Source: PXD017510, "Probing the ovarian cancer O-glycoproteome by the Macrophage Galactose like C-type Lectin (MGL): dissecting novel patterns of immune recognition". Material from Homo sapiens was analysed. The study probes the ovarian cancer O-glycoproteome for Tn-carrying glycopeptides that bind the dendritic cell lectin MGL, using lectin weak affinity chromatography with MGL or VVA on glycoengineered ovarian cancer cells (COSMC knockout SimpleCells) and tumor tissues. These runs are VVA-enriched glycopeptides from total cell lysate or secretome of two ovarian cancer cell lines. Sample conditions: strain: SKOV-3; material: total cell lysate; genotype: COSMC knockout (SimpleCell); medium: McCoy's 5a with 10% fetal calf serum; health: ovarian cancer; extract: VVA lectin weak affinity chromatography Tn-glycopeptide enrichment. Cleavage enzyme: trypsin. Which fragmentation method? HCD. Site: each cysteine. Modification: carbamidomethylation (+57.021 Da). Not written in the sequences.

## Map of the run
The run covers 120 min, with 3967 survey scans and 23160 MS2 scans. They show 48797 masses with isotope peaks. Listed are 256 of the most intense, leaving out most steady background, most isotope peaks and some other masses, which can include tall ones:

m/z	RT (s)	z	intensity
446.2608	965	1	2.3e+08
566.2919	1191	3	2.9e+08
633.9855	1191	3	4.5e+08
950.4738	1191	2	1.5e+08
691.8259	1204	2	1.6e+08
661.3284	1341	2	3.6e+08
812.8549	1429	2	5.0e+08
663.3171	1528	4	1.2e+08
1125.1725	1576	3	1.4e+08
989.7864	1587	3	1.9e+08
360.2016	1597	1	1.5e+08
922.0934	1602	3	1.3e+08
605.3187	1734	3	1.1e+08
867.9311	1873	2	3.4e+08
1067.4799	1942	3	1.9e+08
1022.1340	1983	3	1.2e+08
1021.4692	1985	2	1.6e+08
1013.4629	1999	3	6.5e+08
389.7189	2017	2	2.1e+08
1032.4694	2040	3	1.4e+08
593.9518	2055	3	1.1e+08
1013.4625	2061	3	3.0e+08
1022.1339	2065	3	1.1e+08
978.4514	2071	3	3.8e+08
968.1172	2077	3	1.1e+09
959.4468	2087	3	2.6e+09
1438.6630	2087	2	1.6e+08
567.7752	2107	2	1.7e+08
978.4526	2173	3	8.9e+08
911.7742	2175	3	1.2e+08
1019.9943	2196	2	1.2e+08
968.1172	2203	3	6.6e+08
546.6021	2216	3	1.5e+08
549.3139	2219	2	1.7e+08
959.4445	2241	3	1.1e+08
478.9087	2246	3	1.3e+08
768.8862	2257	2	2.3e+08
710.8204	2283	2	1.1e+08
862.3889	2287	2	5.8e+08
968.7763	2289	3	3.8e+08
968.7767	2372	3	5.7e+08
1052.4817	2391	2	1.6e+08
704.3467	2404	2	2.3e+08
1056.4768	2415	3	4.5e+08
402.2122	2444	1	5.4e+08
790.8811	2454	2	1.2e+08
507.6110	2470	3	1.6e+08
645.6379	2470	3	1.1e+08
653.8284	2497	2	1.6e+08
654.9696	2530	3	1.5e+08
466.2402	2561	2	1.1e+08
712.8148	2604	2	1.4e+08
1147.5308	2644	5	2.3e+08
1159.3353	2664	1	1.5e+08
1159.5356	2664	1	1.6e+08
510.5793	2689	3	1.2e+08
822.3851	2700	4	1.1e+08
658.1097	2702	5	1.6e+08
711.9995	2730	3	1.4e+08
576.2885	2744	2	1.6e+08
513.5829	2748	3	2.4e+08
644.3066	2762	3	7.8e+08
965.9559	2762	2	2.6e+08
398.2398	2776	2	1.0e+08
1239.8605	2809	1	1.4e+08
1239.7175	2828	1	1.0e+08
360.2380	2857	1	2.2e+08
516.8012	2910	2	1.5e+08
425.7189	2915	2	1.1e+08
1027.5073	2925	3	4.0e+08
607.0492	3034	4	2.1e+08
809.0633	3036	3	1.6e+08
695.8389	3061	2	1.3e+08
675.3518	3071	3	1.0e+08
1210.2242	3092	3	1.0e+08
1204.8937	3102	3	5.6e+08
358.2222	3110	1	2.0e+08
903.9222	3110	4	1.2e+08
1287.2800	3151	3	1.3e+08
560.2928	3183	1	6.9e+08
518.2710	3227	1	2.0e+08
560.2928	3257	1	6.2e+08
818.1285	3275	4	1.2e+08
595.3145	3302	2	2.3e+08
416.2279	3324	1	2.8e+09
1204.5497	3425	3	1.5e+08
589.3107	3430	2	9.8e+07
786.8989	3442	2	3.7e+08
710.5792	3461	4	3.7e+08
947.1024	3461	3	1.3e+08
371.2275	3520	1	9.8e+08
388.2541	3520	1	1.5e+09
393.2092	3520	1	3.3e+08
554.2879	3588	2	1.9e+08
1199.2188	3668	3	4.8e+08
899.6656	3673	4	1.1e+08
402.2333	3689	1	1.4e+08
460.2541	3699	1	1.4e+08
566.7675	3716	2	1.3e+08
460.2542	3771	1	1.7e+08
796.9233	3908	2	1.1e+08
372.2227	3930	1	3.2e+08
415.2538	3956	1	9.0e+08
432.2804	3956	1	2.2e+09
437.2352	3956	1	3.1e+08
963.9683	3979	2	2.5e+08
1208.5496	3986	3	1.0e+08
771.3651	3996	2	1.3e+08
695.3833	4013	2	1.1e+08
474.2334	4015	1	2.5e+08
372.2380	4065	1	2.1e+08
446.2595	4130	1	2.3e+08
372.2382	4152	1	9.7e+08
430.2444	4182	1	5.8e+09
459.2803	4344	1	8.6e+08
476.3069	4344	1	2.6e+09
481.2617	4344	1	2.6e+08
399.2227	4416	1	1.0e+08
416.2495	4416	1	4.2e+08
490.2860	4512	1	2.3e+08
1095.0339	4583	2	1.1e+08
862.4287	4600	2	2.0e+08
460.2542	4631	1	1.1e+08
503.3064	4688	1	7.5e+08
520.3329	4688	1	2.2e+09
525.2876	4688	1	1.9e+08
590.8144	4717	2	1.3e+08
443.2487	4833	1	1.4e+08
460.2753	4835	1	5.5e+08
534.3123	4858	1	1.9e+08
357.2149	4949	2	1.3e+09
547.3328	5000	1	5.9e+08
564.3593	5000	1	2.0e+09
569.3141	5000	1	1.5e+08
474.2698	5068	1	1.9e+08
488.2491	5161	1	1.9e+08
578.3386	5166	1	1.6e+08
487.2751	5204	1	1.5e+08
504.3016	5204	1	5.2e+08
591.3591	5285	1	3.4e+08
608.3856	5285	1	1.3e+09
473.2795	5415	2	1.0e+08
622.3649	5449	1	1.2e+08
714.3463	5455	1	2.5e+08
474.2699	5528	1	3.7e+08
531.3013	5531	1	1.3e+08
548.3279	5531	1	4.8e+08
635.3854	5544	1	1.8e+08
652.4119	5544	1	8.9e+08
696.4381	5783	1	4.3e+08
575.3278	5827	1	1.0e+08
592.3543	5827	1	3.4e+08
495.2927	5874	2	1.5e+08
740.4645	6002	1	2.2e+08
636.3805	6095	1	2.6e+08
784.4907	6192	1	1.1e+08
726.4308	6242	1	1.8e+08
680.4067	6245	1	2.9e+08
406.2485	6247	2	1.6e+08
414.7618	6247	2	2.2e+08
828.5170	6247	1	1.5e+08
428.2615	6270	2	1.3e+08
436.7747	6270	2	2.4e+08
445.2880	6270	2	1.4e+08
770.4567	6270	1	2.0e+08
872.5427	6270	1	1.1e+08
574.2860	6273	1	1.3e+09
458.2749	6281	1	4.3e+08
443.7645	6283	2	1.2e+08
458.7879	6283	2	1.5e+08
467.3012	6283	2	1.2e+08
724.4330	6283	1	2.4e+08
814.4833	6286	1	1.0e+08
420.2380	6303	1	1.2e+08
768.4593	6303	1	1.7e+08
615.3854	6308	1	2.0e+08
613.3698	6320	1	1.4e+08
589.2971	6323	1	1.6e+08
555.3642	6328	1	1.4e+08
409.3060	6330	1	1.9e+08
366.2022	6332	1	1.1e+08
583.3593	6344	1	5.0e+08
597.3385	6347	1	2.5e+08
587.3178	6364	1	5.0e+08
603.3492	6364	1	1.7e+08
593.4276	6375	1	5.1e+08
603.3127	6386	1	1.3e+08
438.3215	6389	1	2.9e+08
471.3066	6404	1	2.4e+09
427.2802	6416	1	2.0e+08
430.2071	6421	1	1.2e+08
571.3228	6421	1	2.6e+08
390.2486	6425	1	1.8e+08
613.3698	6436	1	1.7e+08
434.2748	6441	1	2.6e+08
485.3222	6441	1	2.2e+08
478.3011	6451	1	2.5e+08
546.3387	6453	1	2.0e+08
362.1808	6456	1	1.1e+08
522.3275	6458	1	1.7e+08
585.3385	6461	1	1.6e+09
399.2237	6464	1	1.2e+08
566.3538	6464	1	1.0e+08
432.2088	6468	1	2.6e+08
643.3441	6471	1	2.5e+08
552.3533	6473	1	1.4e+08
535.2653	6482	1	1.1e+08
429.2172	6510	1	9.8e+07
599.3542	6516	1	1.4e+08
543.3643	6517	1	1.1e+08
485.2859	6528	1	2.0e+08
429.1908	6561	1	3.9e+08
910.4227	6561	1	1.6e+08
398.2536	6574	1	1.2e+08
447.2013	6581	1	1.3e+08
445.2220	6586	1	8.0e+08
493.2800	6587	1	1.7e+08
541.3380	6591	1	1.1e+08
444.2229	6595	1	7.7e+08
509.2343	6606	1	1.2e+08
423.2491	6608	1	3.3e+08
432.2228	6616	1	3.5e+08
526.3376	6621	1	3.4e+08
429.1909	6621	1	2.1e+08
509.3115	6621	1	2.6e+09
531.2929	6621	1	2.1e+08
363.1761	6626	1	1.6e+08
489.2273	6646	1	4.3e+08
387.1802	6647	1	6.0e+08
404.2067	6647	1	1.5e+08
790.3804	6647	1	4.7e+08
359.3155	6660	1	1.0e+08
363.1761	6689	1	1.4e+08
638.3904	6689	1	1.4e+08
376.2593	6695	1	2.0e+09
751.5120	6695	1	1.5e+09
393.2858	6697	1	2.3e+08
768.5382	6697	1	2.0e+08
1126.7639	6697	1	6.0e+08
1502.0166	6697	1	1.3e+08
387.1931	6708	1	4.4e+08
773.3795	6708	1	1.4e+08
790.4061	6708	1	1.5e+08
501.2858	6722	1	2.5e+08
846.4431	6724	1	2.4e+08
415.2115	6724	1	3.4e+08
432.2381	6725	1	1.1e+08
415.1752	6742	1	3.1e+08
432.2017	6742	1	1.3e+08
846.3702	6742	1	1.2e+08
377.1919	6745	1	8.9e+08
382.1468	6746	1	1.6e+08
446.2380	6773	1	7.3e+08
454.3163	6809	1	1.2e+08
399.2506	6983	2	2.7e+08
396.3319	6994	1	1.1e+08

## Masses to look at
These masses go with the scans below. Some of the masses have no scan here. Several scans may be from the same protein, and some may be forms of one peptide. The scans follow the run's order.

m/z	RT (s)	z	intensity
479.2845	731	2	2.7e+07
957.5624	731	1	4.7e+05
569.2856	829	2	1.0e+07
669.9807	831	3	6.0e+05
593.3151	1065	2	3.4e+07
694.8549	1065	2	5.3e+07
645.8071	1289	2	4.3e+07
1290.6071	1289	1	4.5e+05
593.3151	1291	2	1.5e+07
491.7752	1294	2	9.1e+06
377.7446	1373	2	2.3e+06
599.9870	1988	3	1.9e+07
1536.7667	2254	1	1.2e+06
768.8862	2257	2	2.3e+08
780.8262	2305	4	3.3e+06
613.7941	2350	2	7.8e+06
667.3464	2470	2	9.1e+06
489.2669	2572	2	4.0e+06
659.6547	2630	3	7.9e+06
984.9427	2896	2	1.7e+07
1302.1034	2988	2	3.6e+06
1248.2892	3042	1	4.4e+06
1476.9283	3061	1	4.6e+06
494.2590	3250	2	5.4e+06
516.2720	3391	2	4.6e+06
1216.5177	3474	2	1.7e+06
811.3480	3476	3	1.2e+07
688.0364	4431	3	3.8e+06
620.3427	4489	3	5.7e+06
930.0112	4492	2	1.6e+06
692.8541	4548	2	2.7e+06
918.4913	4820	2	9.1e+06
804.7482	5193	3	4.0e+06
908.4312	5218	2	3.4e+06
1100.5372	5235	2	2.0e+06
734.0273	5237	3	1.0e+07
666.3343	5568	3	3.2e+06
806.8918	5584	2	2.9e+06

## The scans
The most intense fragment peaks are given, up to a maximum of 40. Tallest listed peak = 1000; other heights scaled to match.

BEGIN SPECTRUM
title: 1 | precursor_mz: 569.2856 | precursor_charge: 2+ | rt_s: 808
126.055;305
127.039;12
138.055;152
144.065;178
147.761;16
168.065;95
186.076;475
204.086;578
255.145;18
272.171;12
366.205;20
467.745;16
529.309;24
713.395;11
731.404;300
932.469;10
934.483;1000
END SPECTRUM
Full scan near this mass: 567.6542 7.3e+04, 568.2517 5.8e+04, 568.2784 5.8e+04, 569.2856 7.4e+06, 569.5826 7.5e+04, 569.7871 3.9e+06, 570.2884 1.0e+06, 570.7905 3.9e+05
Ions assigned: -
Peptide: unknown

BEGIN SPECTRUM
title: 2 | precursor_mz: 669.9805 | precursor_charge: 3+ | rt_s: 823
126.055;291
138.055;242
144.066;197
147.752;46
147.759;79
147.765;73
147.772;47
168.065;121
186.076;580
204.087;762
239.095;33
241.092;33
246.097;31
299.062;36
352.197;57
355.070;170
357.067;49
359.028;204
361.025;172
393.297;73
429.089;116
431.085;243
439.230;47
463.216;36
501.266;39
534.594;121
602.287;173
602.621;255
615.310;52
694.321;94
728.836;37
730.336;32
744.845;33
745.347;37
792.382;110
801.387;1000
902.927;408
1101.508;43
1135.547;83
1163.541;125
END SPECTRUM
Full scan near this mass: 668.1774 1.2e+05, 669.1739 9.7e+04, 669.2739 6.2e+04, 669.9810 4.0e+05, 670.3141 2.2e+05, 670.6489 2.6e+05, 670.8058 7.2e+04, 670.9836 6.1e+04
Ions assigned:
501.27: y4
615.31: y5
730.34: y6
1163.54: y10
694.32: y12 2+
463.22: y12 3+
744.85: y13 2+
352.20: b3
439.23: b4
1101.51: b10
138.06: HexNAc fragment
144.07: HexNAc fragment
168.07: HexNAc-2H2O
186.08: HexNAc-H2O
204.09: HexNAc
534.59: Y0 3+
602.29: Y1 3+
801.39: Y0 2+
902.93: Y1 2+
602.62: Y1 3+ M+1
745.35: y13 2+ M+1
Peptide: ITHSPQAHDNPQEK with O-linked sugar of composition HexNAc2 (+406.159 Da) (unlocalised) (high, 90%)

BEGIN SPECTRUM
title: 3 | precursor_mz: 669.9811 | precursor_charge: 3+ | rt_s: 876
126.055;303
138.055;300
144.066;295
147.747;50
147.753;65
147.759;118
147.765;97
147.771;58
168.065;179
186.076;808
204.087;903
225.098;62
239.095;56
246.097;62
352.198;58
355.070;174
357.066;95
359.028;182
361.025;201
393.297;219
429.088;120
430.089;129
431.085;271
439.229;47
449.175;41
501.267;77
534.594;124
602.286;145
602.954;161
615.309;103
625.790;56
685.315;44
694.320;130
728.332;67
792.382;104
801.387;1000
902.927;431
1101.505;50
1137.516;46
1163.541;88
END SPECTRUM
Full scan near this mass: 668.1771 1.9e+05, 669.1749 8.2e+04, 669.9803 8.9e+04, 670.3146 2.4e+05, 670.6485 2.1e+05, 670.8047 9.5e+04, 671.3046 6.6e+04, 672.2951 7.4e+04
Ions assigned:
501.27: y4
615.31: y5
1163.54: y10
625.79: y11 2+
694.32: y12 2+
352.20: b3
439.23: b4
1101.51: b10
728.33: b13 2+
685.32: y12-H2O 2+
138.06: HexNAc fragment
144.07: HexNAc fragment
168.07: HexNAc-2H2O
186.08: HexNAc-H2O
204.09: HexNAc
534.59: Y0 3+
602.29: Y1 3+
801.39: Y0 2+
902.93: Y1 2+
225.10: internal-HS
Peptide: ITHSPQAHDNPQEK with O-linked sugar of composition HexNAc2 (+406.159 Da) (unlocalised) (high, 90%)

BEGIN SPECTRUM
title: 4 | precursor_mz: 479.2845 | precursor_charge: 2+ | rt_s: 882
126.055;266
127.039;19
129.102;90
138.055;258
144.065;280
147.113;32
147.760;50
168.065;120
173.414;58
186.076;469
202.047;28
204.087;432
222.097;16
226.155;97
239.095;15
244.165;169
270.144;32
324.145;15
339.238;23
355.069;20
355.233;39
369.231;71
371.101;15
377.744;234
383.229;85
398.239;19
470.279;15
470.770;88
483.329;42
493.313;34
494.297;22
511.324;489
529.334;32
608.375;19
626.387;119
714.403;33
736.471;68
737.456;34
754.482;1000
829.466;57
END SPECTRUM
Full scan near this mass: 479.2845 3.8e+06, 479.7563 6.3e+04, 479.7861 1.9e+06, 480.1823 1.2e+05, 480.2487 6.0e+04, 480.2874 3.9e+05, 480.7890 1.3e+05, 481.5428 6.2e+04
Ions assigned:
147.11: y1
244.17: y2
529.33: y5
626.39: y6
226.16: b2
398.24: b4
511.32: b5
608.38: b6
129.10: y1-H2O
339.24: y3-H2O
493.31: b5-H2O
494.30: b5-NH3
483.33: a5
138.06: HexNAc fragment
144.07: HexNAc fragment
168.07: HexNAc-2H2O
186.08: HexNAc-H2O
204.09: HexNAc
377.74: Y0 2+
754.48: Y0
270.14: internal-PTA
383.23: internal-PTAI
Peptide: KPT(O-HexNAc1)AIPK (high, 90%)

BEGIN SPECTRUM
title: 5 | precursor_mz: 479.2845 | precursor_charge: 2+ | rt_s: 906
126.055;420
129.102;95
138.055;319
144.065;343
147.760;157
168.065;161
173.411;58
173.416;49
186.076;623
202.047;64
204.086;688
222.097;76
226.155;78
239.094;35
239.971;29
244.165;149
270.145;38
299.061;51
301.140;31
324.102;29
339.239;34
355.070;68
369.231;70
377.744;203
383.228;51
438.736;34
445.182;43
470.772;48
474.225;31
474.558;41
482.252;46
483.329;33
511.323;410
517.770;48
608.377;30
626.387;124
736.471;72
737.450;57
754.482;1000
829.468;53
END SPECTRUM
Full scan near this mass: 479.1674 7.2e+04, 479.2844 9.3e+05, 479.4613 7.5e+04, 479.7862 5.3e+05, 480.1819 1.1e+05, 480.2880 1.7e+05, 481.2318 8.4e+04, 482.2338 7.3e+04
Ions assigned:
244.17: y2
626.39: y6
226.16: b2
511.32: b5
608.38: b6
129.10: y1-H2O
339.24: y3-H2O
483.33: a5
138.06: HexNAc fragment
144.07: HexNAc fragment
168.07: HexNAc-2H2O
186.08: HexNAc-H2O
204.09: HexNAc
377.74: Y0 2+
754.48: Y0
270.15: internal-PTA
383.23: internal-PTAI
Peptide: KPT(O-HexNAc1)AIPK (high, 90%)

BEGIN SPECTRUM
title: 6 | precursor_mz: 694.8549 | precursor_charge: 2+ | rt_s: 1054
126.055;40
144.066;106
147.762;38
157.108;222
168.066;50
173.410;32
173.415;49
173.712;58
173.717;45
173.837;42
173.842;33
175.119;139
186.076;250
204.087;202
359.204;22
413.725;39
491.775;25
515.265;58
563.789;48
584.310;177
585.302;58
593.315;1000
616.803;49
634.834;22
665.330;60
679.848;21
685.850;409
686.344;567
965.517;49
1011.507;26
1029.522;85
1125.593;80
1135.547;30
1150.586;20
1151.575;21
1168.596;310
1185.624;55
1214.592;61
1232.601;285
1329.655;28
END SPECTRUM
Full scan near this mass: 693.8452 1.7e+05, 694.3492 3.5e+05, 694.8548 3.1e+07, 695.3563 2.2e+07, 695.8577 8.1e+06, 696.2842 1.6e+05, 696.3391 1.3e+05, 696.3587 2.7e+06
Ions assigned:
175.12: y1
359.20: y3
1135.55: y7
1232.60: y8
616.80: y8 2+
1214.59: b8
157.11: y1-H2O
685.85: parent-H2O 2+
686.34: parent-NH3 2+
Peptide: RPPT(hexnac)T(hexnac)APSR (low, 50%)

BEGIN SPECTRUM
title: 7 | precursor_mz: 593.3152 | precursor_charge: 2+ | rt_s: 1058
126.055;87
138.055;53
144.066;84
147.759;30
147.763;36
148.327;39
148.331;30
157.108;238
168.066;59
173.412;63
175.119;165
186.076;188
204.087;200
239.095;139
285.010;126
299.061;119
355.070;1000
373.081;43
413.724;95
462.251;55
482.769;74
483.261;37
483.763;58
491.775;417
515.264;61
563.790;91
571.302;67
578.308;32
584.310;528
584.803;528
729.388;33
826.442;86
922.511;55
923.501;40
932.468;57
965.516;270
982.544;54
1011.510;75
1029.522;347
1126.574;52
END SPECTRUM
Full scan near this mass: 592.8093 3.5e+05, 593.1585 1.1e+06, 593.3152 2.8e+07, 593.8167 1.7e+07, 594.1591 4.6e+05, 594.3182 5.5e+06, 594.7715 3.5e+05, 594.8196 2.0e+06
Ions assigned:
175.12: y1
932.47: y7
1029.52: y8
515.26: y8 2+
1011.51: b8
157.11: y1-H2O
584.31: parent-H2O 2+
584.80: parent-NH3 2+
Peptide: RPPTTAPS(hexnac)R (very low, 20%) or RPPT(hexnac)TAPSR (very low, 10%) or RPPTT(hexnac)APSR (very low, 10%)

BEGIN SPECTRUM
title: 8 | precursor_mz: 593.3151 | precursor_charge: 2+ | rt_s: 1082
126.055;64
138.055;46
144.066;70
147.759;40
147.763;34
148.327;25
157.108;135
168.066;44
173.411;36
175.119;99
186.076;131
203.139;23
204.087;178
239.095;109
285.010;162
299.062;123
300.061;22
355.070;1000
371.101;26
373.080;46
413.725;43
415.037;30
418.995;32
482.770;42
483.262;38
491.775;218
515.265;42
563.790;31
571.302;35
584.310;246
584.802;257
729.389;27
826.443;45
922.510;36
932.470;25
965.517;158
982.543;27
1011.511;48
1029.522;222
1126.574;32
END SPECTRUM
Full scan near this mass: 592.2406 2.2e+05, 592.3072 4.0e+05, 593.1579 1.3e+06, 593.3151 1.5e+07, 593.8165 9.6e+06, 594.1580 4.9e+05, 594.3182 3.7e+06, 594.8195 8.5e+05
Ions assigned:
175.12: y1
932.47: y7
1029.52: y8
515.27: y8 2+
1011.51: b8
157.11: y1-H2O
584.31: parent-H2O 2+
584.80: parent-NH3 2+
Peptide: RPPTTAPS(hexnac)R (very low, 15%) or RPPT(hexnac)TAPSR (very low, 10%) or RPPTT(hexnac)APSR (very low, 10%)

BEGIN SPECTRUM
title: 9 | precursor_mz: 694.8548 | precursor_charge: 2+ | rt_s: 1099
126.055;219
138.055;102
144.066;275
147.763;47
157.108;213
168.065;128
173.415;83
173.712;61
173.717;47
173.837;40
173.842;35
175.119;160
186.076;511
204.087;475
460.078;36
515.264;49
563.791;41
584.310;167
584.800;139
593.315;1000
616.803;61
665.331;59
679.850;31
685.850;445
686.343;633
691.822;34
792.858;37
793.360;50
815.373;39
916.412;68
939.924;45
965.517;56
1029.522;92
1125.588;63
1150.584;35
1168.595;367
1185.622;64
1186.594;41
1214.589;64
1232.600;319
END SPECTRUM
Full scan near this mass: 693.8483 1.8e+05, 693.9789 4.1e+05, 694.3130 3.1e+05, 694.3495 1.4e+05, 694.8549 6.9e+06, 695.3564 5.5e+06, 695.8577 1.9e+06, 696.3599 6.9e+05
Ions assigned: -
Peptide: not identified

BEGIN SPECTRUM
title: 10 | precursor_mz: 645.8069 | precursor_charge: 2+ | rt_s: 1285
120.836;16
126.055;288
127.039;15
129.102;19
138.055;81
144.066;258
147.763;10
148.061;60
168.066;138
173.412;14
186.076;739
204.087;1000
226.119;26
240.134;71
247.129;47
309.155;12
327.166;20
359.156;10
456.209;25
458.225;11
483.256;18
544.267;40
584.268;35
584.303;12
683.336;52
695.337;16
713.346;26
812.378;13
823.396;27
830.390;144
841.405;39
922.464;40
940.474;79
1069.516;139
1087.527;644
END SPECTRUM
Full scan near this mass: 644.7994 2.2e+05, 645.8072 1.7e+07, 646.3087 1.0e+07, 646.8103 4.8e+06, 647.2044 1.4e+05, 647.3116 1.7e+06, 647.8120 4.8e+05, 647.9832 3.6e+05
Ions assigned:
148.06: y1
247.13: y2
830.39: y7
483.26: b4
584.30: b5
713.35: b6
841.41: b7
940.47: b8
812.38: y7-H2O
240.13: b2-H2O
695.34: b6-H2O
823.40: b7-H2O
922.46: b8-H2O
138.06: HexNAc fragment
144.07: HexNAc fragment
168.07: HexNAc-2H2O
186.08: HexNAc-H2O
204.09: HexNAc
544.27: Y0 2+
1087.53: Y0
226.12: internal-PQ
309.16: internal-PQT-H2O
327.17: internal-PQT
359.16: internal-QTE
456.21: internal-PQTE
458.23: internal-TEQV
584.27: internal-PQTEQ
683.34: internal-PQTEQV
Peptide: EKPQT(O-HexNAc1)EQVE (high, 90%)

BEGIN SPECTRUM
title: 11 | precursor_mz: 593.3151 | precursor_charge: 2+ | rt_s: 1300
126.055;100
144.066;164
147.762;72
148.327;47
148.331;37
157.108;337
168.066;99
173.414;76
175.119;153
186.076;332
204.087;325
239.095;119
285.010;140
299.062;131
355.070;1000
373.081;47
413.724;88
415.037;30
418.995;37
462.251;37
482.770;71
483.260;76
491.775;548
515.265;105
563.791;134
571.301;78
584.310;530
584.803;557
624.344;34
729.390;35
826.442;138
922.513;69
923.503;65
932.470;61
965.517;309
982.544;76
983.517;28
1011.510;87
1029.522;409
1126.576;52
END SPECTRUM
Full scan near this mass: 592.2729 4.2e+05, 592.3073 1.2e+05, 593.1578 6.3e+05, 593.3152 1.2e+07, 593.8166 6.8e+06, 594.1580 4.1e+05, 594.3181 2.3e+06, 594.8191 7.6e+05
Ions assigned:
175.12: y1
932.47: y7
1029.52: y8
515.27: y8 2+
624.34: b6
1011.51: b8
157.11: y1-H2O
983.52: a8
584.31: parent-H2O 2+
584.80: parent-NH3 2+
Peptide: RPPTTAPS(hexnac)R (very low, 35%)

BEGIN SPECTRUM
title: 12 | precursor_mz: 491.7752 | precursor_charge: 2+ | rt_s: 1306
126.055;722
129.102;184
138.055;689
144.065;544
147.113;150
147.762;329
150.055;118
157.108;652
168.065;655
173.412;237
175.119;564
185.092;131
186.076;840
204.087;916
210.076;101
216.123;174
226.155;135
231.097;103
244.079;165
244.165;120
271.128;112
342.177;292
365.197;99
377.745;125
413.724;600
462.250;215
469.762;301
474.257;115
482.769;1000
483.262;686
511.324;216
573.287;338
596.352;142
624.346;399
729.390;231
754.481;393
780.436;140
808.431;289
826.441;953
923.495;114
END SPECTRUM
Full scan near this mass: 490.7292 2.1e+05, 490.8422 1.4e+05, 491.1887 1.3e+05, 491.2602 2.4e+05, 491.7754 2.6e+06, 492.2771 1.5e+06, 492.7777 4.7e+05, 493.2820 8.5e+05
Ions assigned:
175.12: y1
729.39: y7
365.20: y7 2+
826.44: y8
413.72: y8 2+
624.35: b6
808.43: b8
157.11: y1-H2O
342.18: y3-NH3
596.35: a6
780.44: a8
482.77: parent-H2O 2+
483.26: parent-NH3 2+
Peptide: RPPTTAPSR (very high, 99%)

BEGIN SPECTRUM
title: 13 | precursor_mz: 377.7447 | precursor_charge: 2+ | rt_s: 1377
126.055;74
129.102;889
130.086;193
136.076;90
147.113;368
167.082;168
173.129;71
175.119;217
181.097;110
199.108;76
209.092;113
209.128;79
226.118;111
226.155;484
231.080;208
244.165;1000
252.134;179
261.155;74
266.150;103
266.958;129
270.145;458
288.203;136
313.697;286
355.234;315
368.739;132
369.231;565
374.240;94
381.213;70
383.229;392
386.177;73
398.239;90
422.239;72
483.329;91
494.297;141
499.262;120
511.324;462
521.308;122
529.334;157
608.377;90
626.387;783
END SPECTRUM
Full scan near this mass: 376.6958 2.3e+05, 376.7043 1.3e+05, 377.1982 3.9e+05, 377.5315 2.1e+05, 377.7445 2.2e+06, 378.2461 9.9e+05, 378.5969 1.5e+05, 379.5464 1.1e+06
Ions assigned:
147.11: y1
244.17: y2
529.33: y5
626.39: y6
313.70: y6 2+
226.16: b2
398.24: b4
511.32: b5
608.38: b6
129.10: y1-H2O
130.09: y1-NH3
209.13: b2-NH3
381.21: b4-NH3
494.30: b5-NH3
483.33: a5
368.74: parent-H2O 2+
369.23: parent-NH3 2+
181.10: internal-PT-H2O
199.11: internal-PT
252.13: internal-PTA-H2O
270.15: internal-PTA
383.23: internal-PTAI
Peptide: KPTAIPK (very high, 98%)

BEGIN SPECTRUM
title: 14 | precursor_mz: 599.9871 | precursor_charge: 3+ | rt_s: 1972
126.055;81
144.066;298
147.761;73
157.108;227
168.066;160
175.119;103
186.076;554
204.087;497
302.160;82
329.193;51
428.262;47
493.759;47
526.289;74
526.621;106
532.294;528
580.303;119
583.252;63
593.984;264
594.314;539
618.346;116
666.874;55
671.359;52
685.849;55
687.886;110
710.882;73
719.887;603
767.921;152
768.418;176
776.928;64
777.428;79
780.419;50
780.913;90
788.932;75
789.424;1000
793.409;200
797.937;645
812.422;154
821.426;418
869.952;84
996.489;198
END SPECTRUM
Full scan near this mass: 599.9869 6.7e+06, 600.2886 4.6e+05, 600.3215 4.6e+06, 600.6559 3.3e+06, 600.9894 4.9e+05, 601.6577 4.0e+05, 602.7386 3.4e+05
Ions assigned:
175.12: y1
329.19: y3
428.26: y4
821.43: y12 2+
685.85: b9 2+
812.42: b12 2+
157.11: y1-H2O
593.98: parent-H2O 3+
594.31: parent-NH3 3+
Peptide: RPPT(hexnac)T(hexnac)APSRVPGR (very low, 15%) or RPPT(hexnac)TAPS(hexnac)RVPGR (very low, 10%) or RPPTT(hexnac)APS(hexnac)RVPGR (very low, 10%)

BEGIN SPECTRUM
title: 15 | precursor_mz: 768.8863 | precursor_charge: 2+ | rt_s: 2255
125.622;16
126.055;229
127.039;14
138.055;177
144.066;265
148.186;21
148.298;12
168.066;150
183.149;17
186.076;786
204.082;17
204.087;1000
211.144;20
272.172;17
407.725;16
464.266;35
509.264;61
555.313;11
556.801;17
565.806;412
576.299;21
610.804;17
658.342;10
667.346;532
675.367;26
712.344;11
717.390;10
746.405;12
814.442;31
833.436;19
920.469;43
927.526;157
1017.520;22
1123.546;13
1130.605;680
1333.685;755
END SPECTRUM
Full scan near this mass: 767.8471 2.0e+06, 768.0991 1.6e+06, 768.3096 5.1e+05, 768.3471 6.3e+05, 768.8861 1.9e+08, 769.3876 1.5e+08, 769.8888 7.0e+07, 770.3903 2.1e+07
Ions assigned:
272.17: y2
717.39: y7
814.44: y8
407.73: y8 2+
211.14: b2
555.31: b6
183.15: a2
138.06: HexNAc fragment
144.07: HexNAc fragment
168.07: HexNAc-2H2O
186.08: HexNAc-H2O
204.09: HexNAc
464.27: Y0 2+
565.81: Y1 2+
927.53: Y0
1130.61: Y1
Peptide: LPSSAVTPR + O-linked sugar of composition HexNAc3 (+609.238 Da) (site open) (high, 90%)

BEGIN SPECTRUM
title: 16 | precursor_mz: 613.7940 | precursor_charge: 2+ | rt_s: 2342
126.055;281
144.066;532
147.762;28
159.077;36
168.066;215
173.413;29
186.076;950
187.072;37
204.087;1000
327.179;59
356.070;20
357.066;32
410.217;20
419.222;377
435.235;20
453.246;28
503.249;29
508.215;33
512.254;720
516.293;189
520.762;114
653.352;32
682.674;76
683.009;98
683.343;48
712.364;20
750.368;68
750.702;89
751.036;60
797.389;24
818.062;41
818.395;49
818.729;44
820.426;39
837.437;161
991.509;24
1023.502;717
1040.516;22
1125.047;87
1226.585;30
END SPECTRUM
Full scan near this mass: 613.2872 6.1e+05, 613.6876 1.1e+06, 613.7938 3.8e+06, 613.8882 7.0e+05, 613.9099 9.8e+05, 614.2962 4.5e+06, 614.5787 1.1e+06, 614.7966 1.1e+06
Ions assigned: -
Peptide: none found

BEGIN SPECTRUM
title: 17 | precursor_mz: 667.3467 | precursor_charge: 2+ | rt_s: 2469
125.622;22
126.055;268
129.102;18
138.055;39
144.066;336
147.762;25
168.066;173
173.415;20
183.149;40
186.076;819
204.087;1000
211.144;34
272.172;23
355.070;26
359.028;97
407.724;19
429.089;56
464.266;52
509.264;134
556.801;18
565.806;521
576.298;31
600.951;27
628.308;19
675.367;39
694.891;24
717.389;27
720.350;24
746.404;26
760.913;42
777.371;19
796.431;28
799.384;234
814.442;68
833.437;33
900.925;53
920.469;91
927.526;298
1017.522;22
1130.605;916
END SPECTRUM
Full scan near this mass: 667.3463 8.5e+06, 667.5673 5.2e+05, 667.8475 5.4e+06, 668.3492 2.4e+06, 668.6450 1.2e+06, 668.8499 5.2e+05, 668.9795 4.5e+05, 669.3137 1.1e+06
Ions assigned: -
Peptide: not identified

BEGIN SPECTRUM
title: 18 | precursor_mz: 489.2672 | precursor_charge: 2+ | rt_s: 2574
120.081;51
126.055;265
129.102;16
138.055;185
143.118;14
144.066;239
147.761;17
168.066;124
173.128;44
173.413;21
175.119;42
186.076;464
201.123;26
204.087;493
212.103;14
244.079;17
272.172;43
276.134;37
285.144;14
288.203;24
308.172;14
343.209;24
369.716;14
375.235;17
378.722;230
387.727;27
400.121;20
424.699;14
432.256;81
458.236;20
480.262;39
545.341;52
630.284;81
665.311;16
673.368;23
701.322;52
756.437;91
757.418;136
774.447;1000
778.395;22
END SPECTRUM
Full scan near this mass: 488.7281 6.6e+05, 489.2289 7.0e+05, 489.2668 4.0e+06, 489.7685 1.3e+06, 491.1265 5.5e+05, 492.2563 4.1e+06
Ions assigned:
175.12: y1
288.20: y2
375.24: y3
432.26: y4
545.34: y5
212.10: b2-H2O
138.06: HexNAc fragment
144.07: HexNAc fragment
168.07: HexNAc-2H2O
186.08: HexNAc-H2O
204.09: HexNAc
387.73: Y0 2+
774.45: Y0
173.13: internal-SL-CO
201.12: internal-SL
Peptide: QTLGSLR, carrying O-linked sugar of composition HexNAc1 (+203.079 Da) at an undetermined site (high, 90%)

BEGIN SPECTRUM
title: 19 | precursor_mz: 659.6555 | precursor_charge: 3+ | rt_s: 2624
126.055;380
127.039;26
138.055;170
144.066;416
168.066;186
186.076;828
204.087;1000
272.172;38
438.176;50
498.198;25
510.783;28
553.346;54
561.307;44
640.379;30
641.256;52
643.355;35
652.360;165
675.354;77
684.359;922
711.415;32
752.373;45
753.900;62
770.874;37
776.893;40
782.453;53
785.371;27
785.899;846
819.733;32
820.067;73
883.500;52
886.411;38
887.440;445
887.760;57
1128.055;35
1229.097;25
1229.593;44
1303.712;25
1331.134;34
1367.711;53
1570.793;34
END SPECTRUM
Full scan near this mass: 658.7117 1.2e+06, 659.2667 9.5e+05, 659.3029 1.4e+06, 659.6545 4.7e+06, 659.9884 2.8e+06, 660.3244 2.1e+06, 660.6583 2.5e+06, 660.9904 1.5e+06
Ions assigned:
272.17: y2
553.35: y5
640.38: y6
711.42: y7
782.45: y8
883.50: y9
510.78: y10 2+
561.31: y11 2+
138.06: HexNAc fragment
144.07: HexNAc fragment
168.07: HexNAc-2H2O
186.08: HexNAc-H2O
204.09: HexNAc
684.36: Y0 2+
785.90: Y1 2+
1367.71: Y0
1570.79: Y1
Peptide: M(ox)VTHTAASPALPR plus O-linked sugar of composition HexNAc3 (+609.238 Da), site not determined (high, 90%)

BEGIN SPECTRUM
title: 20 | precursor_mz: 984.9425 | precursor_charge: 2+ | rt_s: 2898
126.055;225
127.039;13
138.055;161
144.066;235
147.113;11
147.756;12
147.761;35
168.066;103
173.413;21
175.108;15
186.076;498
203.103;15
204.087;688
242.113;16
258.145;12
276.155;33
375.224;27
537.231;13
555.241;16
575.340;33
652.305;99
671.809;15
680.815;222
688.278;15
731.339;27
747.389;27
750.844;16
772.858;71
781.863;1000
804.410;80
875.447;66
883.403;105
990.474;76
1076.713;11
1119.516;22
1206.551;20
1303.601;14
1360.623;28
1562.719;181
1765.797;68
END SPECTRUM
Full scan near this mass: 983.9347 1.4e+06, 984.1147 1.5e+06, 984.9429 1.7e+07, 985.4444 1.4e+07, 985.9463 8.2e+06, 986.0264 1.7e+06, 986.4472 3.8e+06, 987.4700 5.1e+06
Ions assigned:
147.11: y1
276.16: y2
375.22: y3
575.34: y5
747.39: y7
804.41: y8
875.45: y9
990.47: y10
1119.52: y11
1206.55: y12
1303.60: y13
652.31: y13 2+
1360.62: y14
680.82: y14 2+
731.34: y15 2+
203.10: b2
688.28: b7
258.15: y2-H2O
671.81: y14-H2O 2+
242.11: b3-H2O
555.24: b6-H2O
175.11: a2
138.06: HexNAc fragment
144.07: HexNAc fragment
168.07: HexNAc-2H2O
186.08: HexNAc-H2O
204.09: HexNAc
781.86: Y0 2+
883.40: Y1 2+
1562.72: Y0
1765.80: Y1
Peptide: TTGPSEDAGGDSLVEK with O-linked sugar of composition HexNAc2 (+406.159 Da); the site is not settled (high, 90%)

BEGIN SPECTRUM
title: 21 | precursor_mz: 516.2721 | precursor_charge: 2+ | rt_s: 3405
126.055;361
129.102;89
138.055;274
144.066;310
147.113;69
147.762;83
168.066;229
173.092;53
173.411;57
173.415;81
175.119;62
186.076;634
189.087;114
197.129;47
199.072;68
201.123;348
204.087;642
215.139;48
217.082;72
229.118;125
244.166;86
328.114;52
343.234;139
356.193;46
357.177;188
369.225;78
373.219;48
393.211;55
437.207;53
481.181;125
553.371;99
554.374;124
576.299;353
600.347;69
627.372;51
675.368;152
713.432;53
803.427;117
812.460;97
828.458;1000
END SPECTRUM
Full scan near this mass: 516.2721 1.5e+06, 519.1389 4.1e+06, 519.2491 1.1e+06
Ions assigned:
175.12: y1
675.37: y4
803.43: y5
229.12: b2
357.18: b3
393.21: y5-H2O 2+
201.12: a2
Peptide: DIQS(hexnac)LPR (very low, 30%)

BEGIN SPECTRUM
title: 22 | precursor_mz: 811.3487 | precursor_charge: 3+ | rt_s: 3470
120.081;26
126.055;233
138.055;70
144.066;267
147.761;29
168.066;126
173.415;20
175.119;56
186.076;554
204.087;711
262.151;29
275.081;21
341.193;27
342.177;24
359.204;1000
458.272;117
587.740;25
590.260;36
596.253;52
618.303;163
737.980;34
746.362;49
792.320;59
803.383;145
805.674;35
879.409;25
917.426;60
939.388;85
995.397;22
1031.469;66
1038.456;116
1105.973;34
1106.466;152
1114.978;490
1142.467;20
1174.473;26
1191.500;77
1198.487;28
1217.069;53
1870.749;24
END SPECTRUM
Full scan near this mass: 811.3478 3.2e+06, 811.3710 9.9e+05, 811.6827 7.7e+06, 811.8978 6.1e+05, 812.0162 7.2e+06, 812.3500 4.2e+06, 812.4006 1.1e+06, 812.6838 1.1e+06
Ions assigned:
175.12: y1
262.15: y2
359.20: y3
458.27: y4
618.30: y5
746.36: y6
803.38: y7
917.43: y8
1031.47: y9
1191.50: y10
596.25: y10 2+
590.26: b5
792.32: b7
939.39: b8
1038.46: b9
1198.49: b10
1870.75: b16
341.19: y3-H2O
342.18: y3-NH3
1174.47: y10-NH3
587.74: y10-NH3 2+
138.06: HexNAc fragment
144.07: HexNAc fragment
168.07: HexNAc-2H2O
186.08: HexNAc-H2O
204.09: HexNAc
1114.98: Y0 2+
275.08: internal-CN
120.08: F immonium
Peptide: KTCAESDFVCNNGQCVPSR, carrying O-linked sugar of composition HexNAc1 (+203.079 Da) at an undetermined site (high, 90%)

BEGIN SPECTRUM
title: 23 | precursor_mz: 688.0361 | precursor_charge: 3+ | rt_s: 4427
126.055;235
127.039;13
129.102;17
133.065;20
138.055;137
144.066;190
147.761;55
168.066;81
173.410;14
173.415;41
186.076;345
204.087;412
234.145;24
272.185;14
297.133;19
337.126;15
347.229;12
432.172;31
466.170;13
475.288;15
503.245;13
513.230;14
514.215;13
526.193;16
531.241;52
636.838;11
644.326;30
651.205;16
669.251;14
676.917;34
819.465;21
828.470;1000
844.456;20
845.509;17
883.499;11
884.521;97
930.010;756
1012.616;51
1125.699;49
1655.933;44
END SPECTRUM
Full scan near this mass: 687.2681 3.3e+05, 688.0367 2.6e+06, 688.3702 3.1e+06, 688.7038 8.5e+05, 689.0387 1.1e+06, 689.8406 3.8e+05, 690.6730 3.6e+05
Ions assigned:
234.15: y2
347.23: y3
475.29: y5
884.52: y9
1012.62: y10
1125.70: y11
676.92: y13 2+
432.17: b4
531.24: b5
644.33: b6
129.10: y1-H2O
513.23: b5-H2O
514.22: b5-NH3
503.25: a5
138.06: HexNAc fragment
144.07: HexNAc fragment
168.07: HexNAc-2H2O
186.08: HexNAc-H2O
204.09: HexNAc
828.47: Y0 2+
930.01: Y1 2+
1655.93: Y0
Peptide: STDQVIKPVNVGALSK with O-linked sugar of composition HexNAc2 (+406.159 Da) (unlocalised) (high, 90%)

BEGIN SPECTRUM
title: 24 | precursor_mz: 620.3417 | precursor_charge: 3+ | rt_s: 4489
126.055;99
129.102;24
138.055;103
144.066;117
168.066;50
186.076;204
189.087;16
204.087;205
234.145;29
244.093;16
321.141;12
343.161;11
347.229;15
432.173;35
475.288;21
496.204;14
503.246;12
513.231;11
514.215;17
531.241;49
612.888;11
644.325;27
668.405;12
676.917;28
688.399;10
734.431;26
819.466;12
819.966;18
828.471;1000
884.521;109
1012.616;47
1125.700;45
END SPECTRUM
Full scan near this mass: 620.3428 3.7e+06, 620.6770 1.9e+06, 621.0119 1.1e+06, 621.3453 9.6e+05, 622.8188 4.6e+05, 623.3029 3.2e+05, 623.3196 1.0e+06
Ions assigned:
234.15: y2
347.23: y3
475.29: y5
688.40: y7
884.52: y9
1012.62: y10
1125.70: y11
612.89: y12 2+
676.92: y13 2+
734.43: y14 2+
189.09: b2
432.17: b4
531.24: b5
644.33: b6
129.10: y1-H2O
668.41: y13-NH3 2+
513.23: b5-H2O
514.22: b5-NH3
503.25: a5
138.06: HexNAc fragment
144.07: HexNAc fragment
168.07: HexNAc-2H2O
186.08: HexNAc-H2O
204.09: HexNAc
828.47: Y0 2+
244.09: internal-DQ
343.16: internal-DQV
Peptide: STDQVIKPVNVGALSK, carrying O-linked sugar of composition HexNAc1 (+203.079 Da) at an undetermined site (high, 90%)

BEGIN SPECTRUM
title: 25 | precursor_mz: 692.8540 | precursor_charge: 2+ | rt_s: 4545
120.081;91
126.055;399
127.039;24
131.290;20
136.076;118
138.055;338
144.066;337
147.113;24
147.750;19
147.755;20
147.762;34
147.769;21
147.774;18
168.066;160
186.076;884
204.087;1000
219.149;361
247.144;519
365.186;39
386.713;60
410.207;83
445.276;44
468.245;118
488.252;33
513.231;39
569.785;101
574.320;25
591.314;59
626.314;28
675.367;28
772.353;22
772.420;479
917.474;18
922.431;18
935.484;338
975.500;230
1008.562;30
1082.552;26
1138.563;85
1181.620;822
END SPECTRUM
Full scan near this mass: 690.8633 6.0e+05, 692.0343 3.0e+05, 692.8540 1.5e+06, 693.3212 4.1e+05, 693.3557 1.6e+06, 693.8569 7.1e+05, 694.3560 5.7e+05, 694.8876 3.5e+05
Ions assigned:
147.11: y1
445.28: y4
574.32: y5
675.37: y6
772.42: y7
386.71: y7 2+
935.48: y8
468.25: y8 2+
1082.55: y9
247.14: b2
410.21: b3
922.43: b8
917.47: y8-H2O
219.15: a2
138.06: HexNAc fragment
144.07: HexNAc fragment
168.07: HexNAc-2H2O
186.08: HexNAc-H2O
204.09: HexNAc
591.31: Y0 2+
1181.62: Y0
513.23: internal-PTENA
626.31: internal-PTENAL
120.08: F immonium
136.08: Y immonium
Peptide: VFYPT(O-HexNAc1)ENALK (high, 90%)

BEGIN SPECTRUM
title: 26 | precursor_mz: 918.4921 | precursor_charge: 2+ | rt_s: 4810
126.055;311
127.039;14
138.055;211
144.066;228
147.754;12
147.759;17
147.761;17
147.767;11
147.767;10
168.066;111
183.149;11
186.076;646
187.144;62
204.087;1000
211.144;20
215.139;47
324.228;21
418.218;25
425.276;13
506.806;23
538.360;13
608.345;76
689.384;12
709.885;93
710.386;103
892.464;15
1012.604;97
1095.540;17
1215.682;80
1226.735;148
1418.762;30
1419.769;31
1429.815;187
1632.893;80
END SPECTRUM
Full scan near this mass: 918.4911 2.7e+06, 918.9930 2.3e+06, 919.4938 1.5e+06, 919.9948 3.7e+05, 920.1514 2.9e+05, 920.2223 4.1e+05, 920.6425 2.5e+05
Ions assigned: -
Peptide: no confident match

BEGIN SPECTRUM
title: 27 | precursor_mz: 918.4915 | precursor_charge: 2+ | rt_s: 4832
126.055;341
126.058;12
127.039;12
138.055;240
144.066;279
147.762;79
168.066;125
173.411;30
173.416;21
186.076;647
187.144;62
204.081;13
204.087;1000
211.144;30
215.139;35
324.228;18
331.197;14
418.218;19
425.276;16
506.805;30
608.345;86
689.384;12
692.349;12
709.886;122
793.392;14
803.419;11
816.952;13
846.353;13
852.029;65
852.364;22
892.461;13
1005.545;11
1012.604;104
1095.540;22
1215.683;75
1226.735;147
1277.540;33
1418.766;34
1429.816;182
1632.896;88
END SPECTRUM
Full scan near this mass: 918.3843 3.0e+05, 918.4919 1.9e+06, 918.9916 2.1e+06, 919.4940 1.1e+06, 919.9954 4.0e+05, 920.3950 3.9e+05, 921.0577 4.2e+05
Ions assigned: -
Peptide: no confident match

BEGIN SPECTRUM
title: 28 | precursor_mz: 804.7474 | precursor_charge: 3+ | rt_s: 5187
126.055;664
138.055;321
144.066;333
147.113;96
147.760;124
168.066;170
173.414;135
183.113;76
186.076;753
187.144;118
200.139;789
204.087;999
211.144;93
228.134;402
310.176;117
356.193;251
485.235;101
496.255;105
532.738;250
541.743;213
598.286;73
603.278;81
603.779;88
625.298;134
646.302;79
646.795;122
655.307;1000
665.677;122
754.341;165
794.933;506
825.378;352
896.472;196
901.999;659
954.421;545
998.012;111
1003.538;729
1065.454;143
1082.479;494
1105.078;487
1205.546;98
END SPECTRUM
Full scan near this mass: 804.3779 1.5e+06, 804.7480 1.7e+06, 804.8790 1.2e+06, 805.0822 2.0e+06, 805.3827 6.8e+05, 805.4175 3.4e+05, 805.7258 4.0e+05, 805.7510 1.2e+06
Ions assigned: -
Peptide: no confident match

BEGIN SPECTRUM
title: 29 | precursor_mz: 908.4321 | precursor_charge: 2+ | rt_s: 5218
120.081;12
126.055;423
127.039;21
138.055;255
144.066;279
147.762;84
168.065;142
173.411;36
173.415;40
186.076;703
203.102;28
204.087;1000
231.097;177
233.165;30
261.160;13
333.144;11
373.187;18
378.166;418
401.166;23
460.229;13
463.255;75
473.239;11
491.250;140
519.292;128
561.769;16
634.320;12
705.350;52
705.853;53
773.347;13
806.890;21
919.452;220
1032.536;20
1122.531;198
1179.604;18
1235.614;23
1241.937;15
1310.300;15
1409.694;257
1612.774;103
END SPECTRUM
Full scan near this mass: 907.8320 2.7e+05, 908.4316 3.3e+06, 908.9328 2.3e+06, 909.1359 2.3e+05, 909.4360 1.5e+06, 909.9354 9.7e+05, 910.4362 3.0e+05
Ions assigned:
519.29: y4
634.32: y5
919.45: y8
460.23: y8 2+
1032.54: y9
1179.60: y10
231.10: b2
378.17: b3
491.25: b4
473.24: b4-H2O
203.10: a2
463.26: a4
138.06: HexNAc fragment
144.07: HexNAc fragment
168.07: HexNAc-2H2O
186.08: HexNAc-H2O
204.09: HexNAc
705.35: Y0 2+
806.89: Y1 2+
1409.69: Y0
1612.77: Y1
233.17: internal-FI-CO
261.16: internal-FI
373.19: internal-PFQ
401.17: internal-PSTD
120.08: F immonium
705.85: Y0 2+ M+1
Peptide: TEFIPSTDPFQK + O-linked sugar of composition HexNAc2 (+406.159 Da) (site open) (high, 90%)

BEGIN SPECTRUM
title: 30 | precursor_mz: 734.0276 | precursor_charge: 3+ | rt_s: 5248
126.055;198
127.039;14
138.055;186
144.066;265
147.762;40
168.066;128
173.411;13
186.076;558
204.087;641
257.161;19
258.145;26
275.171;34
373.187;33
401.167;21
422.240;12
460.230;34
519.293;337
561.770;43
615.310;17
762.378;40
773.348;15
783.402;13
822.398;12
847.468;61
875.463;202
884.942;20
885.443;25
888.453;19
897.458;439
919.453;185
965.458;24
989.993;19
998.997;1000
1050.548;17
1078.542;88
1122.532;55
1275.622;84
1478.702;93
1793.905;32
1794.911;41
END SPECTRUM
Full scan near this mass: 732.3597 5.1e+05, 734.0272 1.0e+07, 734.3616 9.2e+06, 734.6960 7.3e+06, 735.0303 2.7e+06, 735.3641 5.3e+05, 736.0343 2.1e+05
Ions assigned:
275.17: y2
422.24: y3
519.29: y4
822.40: y7
919.45: y8
460.23: y8 2+
783.40: y13 2+
615.31: b5
762.38: b6
875.46: b7
1275.62: b11
257.16: y2-H2O
258.15: y2-NH3
847.47: a7
138.06: HexNAc fragment
144.07: HexNAc fragment
168.07: HexNAc-2H2O
186.08: HexNAc-H2O
204.09: HexNAc
897.46: Y0 2+
999.00: Y1 2+
1793.91: Y0
373.19: internal-PFQ
401.17: internal-PSTD
1794.91: Y0 M+1
Peptide: IDRTEFIPSTDPFQK + O-linked sugar of composition HexNAc2 (+406.159 Da) (site open) (high, 90%)

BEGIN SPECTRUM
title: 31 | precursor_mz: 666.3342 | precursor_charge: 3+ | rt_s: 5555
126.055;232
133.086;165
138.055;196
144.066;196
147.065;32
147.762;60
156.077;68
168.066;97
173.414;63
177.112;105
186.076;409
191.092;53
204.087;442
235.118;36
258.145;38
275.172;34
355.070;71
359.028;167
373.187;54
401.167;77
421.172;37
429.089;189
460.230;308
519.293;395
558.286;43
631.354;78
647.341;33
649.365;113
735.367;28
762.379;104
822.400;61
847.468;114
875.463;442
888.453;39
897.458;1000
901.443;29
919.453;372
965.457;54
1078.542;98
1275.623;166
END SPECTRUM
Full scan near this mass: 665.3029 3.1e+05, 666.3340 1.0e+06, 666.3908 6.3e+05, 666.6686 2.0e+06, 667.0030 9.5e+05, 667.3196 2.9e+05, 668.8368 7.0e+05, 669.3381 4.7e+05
Ions assigned:
275.17: y2
519.29: y4
735.37: y6
822.40: y7
919.45: y8
460.23: y8 2+
762.38: b6
875.46: b7
1275.62: b11
258.15: y2-NH3
901.44: y8-H2O
847.47: a7
138.06: HexNAc fragment
144.07: HexNAc fragment
168.07: HexNAc-2H2O
186.08: HexNAc-H2O
204.09: HexNAc
897.46: Y0 2+
373.19: internal-PFQ
401.17: internal-PSTD
Peptide: IDRTEFIPSTDPFQK and O-linked sugar of composition HexNAc1 (+203.079 Da), position not fixed by the fragments (high, 90%)

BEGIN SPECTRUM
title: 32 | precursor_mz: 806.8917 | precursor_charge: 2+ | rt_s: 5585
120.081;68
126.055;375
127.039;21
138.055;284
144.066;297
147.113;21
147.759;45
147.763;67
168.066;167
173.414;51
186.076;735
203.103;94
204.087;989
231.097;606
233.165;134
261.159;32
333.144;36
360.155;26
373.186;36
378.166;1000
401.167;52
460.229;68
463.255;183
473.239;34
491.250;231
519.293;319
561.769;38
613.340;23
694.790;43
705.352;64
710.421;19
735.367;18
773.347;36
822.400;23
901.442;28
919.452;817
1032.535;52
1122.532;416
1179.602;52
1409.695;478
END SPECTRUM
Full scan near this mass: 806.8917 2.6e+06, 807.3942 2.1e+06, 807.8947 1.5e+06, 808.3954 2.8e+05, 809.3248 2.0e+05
Ions assigned:
147.11: y1
519.29: y4
735.37: y6
822.40: y7
919.45: y8
460.23: y8 2+
1032.54: y9
1179.60: y10
231.10: b2
378.17: b3
491.25: b4
901.44: y8-H2O
360.16: b3-H2O
473.24: b4-H2O
203.10: a2
463.26: a4
138.06: HexNAc fragment
144.07: HexNAc fragment
168.07: HexNAc-2H2O
186.08: HexNAc-H2O
204.09: HexNAc
705.35: Y0 2+
1409.70: Y0
233.17: internal-FI-CO
261.16: internal-FI
373.19: internal-PFQ
401.17: internal-PSTD
120.08: F immonium
Peptide: TEFIPSTDPFQK + O-linked sugar of composition HexNAc1 (+203.079 Da) (site open) (high, 90%)

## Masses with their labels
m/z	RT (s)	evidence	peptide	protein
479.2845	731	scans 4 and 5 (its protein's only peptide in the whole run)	KPT(O-HexNAc1)AIPK	CD99 (rests on one peptide)
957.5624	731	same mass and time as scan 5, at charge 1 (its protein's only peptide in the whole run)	KPT(O-HexNAc1)AIPK	CD99 (rests on one peptide)
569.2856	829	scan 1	unlabelled	-
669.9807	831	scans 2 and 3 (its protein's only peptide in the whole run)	ITHSPQAHDNPQEK with O-linked sugar of composition HexNAc2 (+406.159 Da); the site is not settled	EFNA1 (rests on one peptide)
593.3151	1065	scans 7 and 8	RPPTTAPS(hexnac)R (only a guess)	AGRN, if the peptide is right
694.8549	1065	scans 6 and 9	RPPT(hexnac)T(hexnac)APSR (uncertain)	AGRN, if the peptide is right
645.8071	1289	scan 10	EKPQT(O-HexNAc1)EQVE	TPST1
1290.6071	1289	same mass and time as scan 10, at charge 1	EKPQT(O-HexNAc1)EQVE	TPST1
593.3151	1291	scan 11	RPPTTAPS(hexnac)R (only a guess)	AGRN, if the peptide is right
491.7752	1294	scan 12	RPPTTAPSR	AGRN
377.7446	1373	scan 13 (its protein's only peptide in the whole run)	KPTAIPK	CD99 (rests on one peptide)
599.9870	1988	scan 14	RPPT(hexnac)T(hexnac)APSRVPGR (only a guess)	AGRN, if the peptide is right
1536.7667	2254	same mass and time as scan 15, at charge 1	LPSSAVTPR, carrying O-linked sugar of composition HexNAc3 (+609.238 Da) at an undetermined site	AGRN
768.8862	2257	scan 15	LPSSAVTPR + O-linked sugar of composition HexNAc3 (+609.238 Da) (site open)	AGRN
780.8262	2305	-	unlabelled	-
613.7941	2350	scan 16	unlabelled	-
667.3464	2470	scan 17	unlabelled	-
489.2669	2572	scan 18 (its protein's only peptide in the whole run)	QTLGSLR with O-linked sugar of composition HexNAc1 (+203.079 Da) (unlocalised)	ST6GAL1 (rests on one peptide)
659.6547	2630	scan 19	M(ox)VTHTAASPALPR, carrying O-linked sugar of composition HexNAc3 (+609.238 Da) at an undetermined site	LRP11
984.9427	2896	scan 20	TTGPSEDAGGDSLVEK plus O-linked sugar of composition HexNAc2 (+406.159 Da), site not determined	LRP11
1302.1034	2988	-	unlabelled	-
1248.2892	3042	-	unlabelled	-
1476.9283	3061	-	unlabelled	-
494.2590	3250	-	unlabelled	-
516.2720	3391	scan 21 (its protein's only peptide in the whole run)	DIQS(hexnac)LPR (only a guess)	EHD3 (or a close relative), if the peptide is right (rests on one peptide)
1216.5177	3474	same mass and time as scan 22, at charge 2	KTCAESDFVCNNGQCVPSR + O-linked sugar of composition HexNAc1 (+203.079 Da) (site open)	VLDLR
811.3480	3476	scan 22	KTCAESDFVCNNGQCVPSR + O-linked sugar of composition HexNAc1 (+203.079 Da) (site open)	VLDLR
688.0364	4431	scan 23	STDQVIKPVNVGALSK plus O-linked sugar of composition HexNAc2 (+406.159 Da), site not determined	TPST1
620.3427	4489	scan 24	STDQVIKPVNVGALSK with O-linked sugar of composition HexNAc1 (+203.079 Da) (unlocalised)	TPST1
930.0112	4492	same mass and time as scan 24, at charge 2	STDQVIKPVNVGALSK plus O-linked sugar of composition HexNAc1 (+203.079 Da), site not determined	TPST1
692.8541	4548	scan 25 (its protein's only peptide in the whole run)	VFYPT(O-HexNAc1)ENALK	GCNT2 (rests on one peptide)
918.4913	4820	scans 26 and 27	unlabelled	-
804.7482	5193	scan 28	unlabelled	-
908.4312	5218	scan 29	TEFIPSTDPFQK plus O-linked sugar of composition HexNAc2 (+406.159 Da), site not determined	CCDC134
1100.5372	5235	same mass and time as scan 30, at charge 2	IDRTEFIPSTDPFQK + O-linked sugar of composition HexNAc2 (+406.159 Da) (site open)	CCDC134
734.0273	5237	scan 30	IDRTEFIPSTDPFQK, carrying O-linked sugar of composition HexNAc2 (+406.159 Da) at an undetermined site	CCDC134
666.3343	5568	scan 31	IDRTEFIPSTDPFQK with O-linked sugar of composition HexNAc1 (+203.079 Da); the site is not settled	CCDC134
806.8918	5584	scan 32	TEFIPSTDPFQK, carrying O-linked sugar of composition HexNAc1 (+203.079 Da) at an undetermined site	CCDC134

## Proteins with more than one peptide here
- Scans 10, 23 and 24: 2 peptides of Protein-tyrosine sulfotransferase 1 (TPST1, O60507). These scans cover residues 286-301 and 362-370 of its 370 residues.
- Scans 12 and 15: 2 peptides of Agrin (AGRN, O00468). These scans cover residues 1279-1287 and 1309-1317 of its 2068 residues. Scans 6, 7, 8, 11 and 14 may belong here too.
- Scans 19 and 20: 2 peptides of Low-density lipoprotein receptor-related protein 11 (LRP11, Q86VZ4). These scans cover residues 353-381 of its 500 residues.
- Scans 29, 30, 31 and 32: 2 peptides of Coiled-coil domain-containing protein 134 (CCDC134, Q9H6E4). These scans cover residues 184-198 of its 229 residues.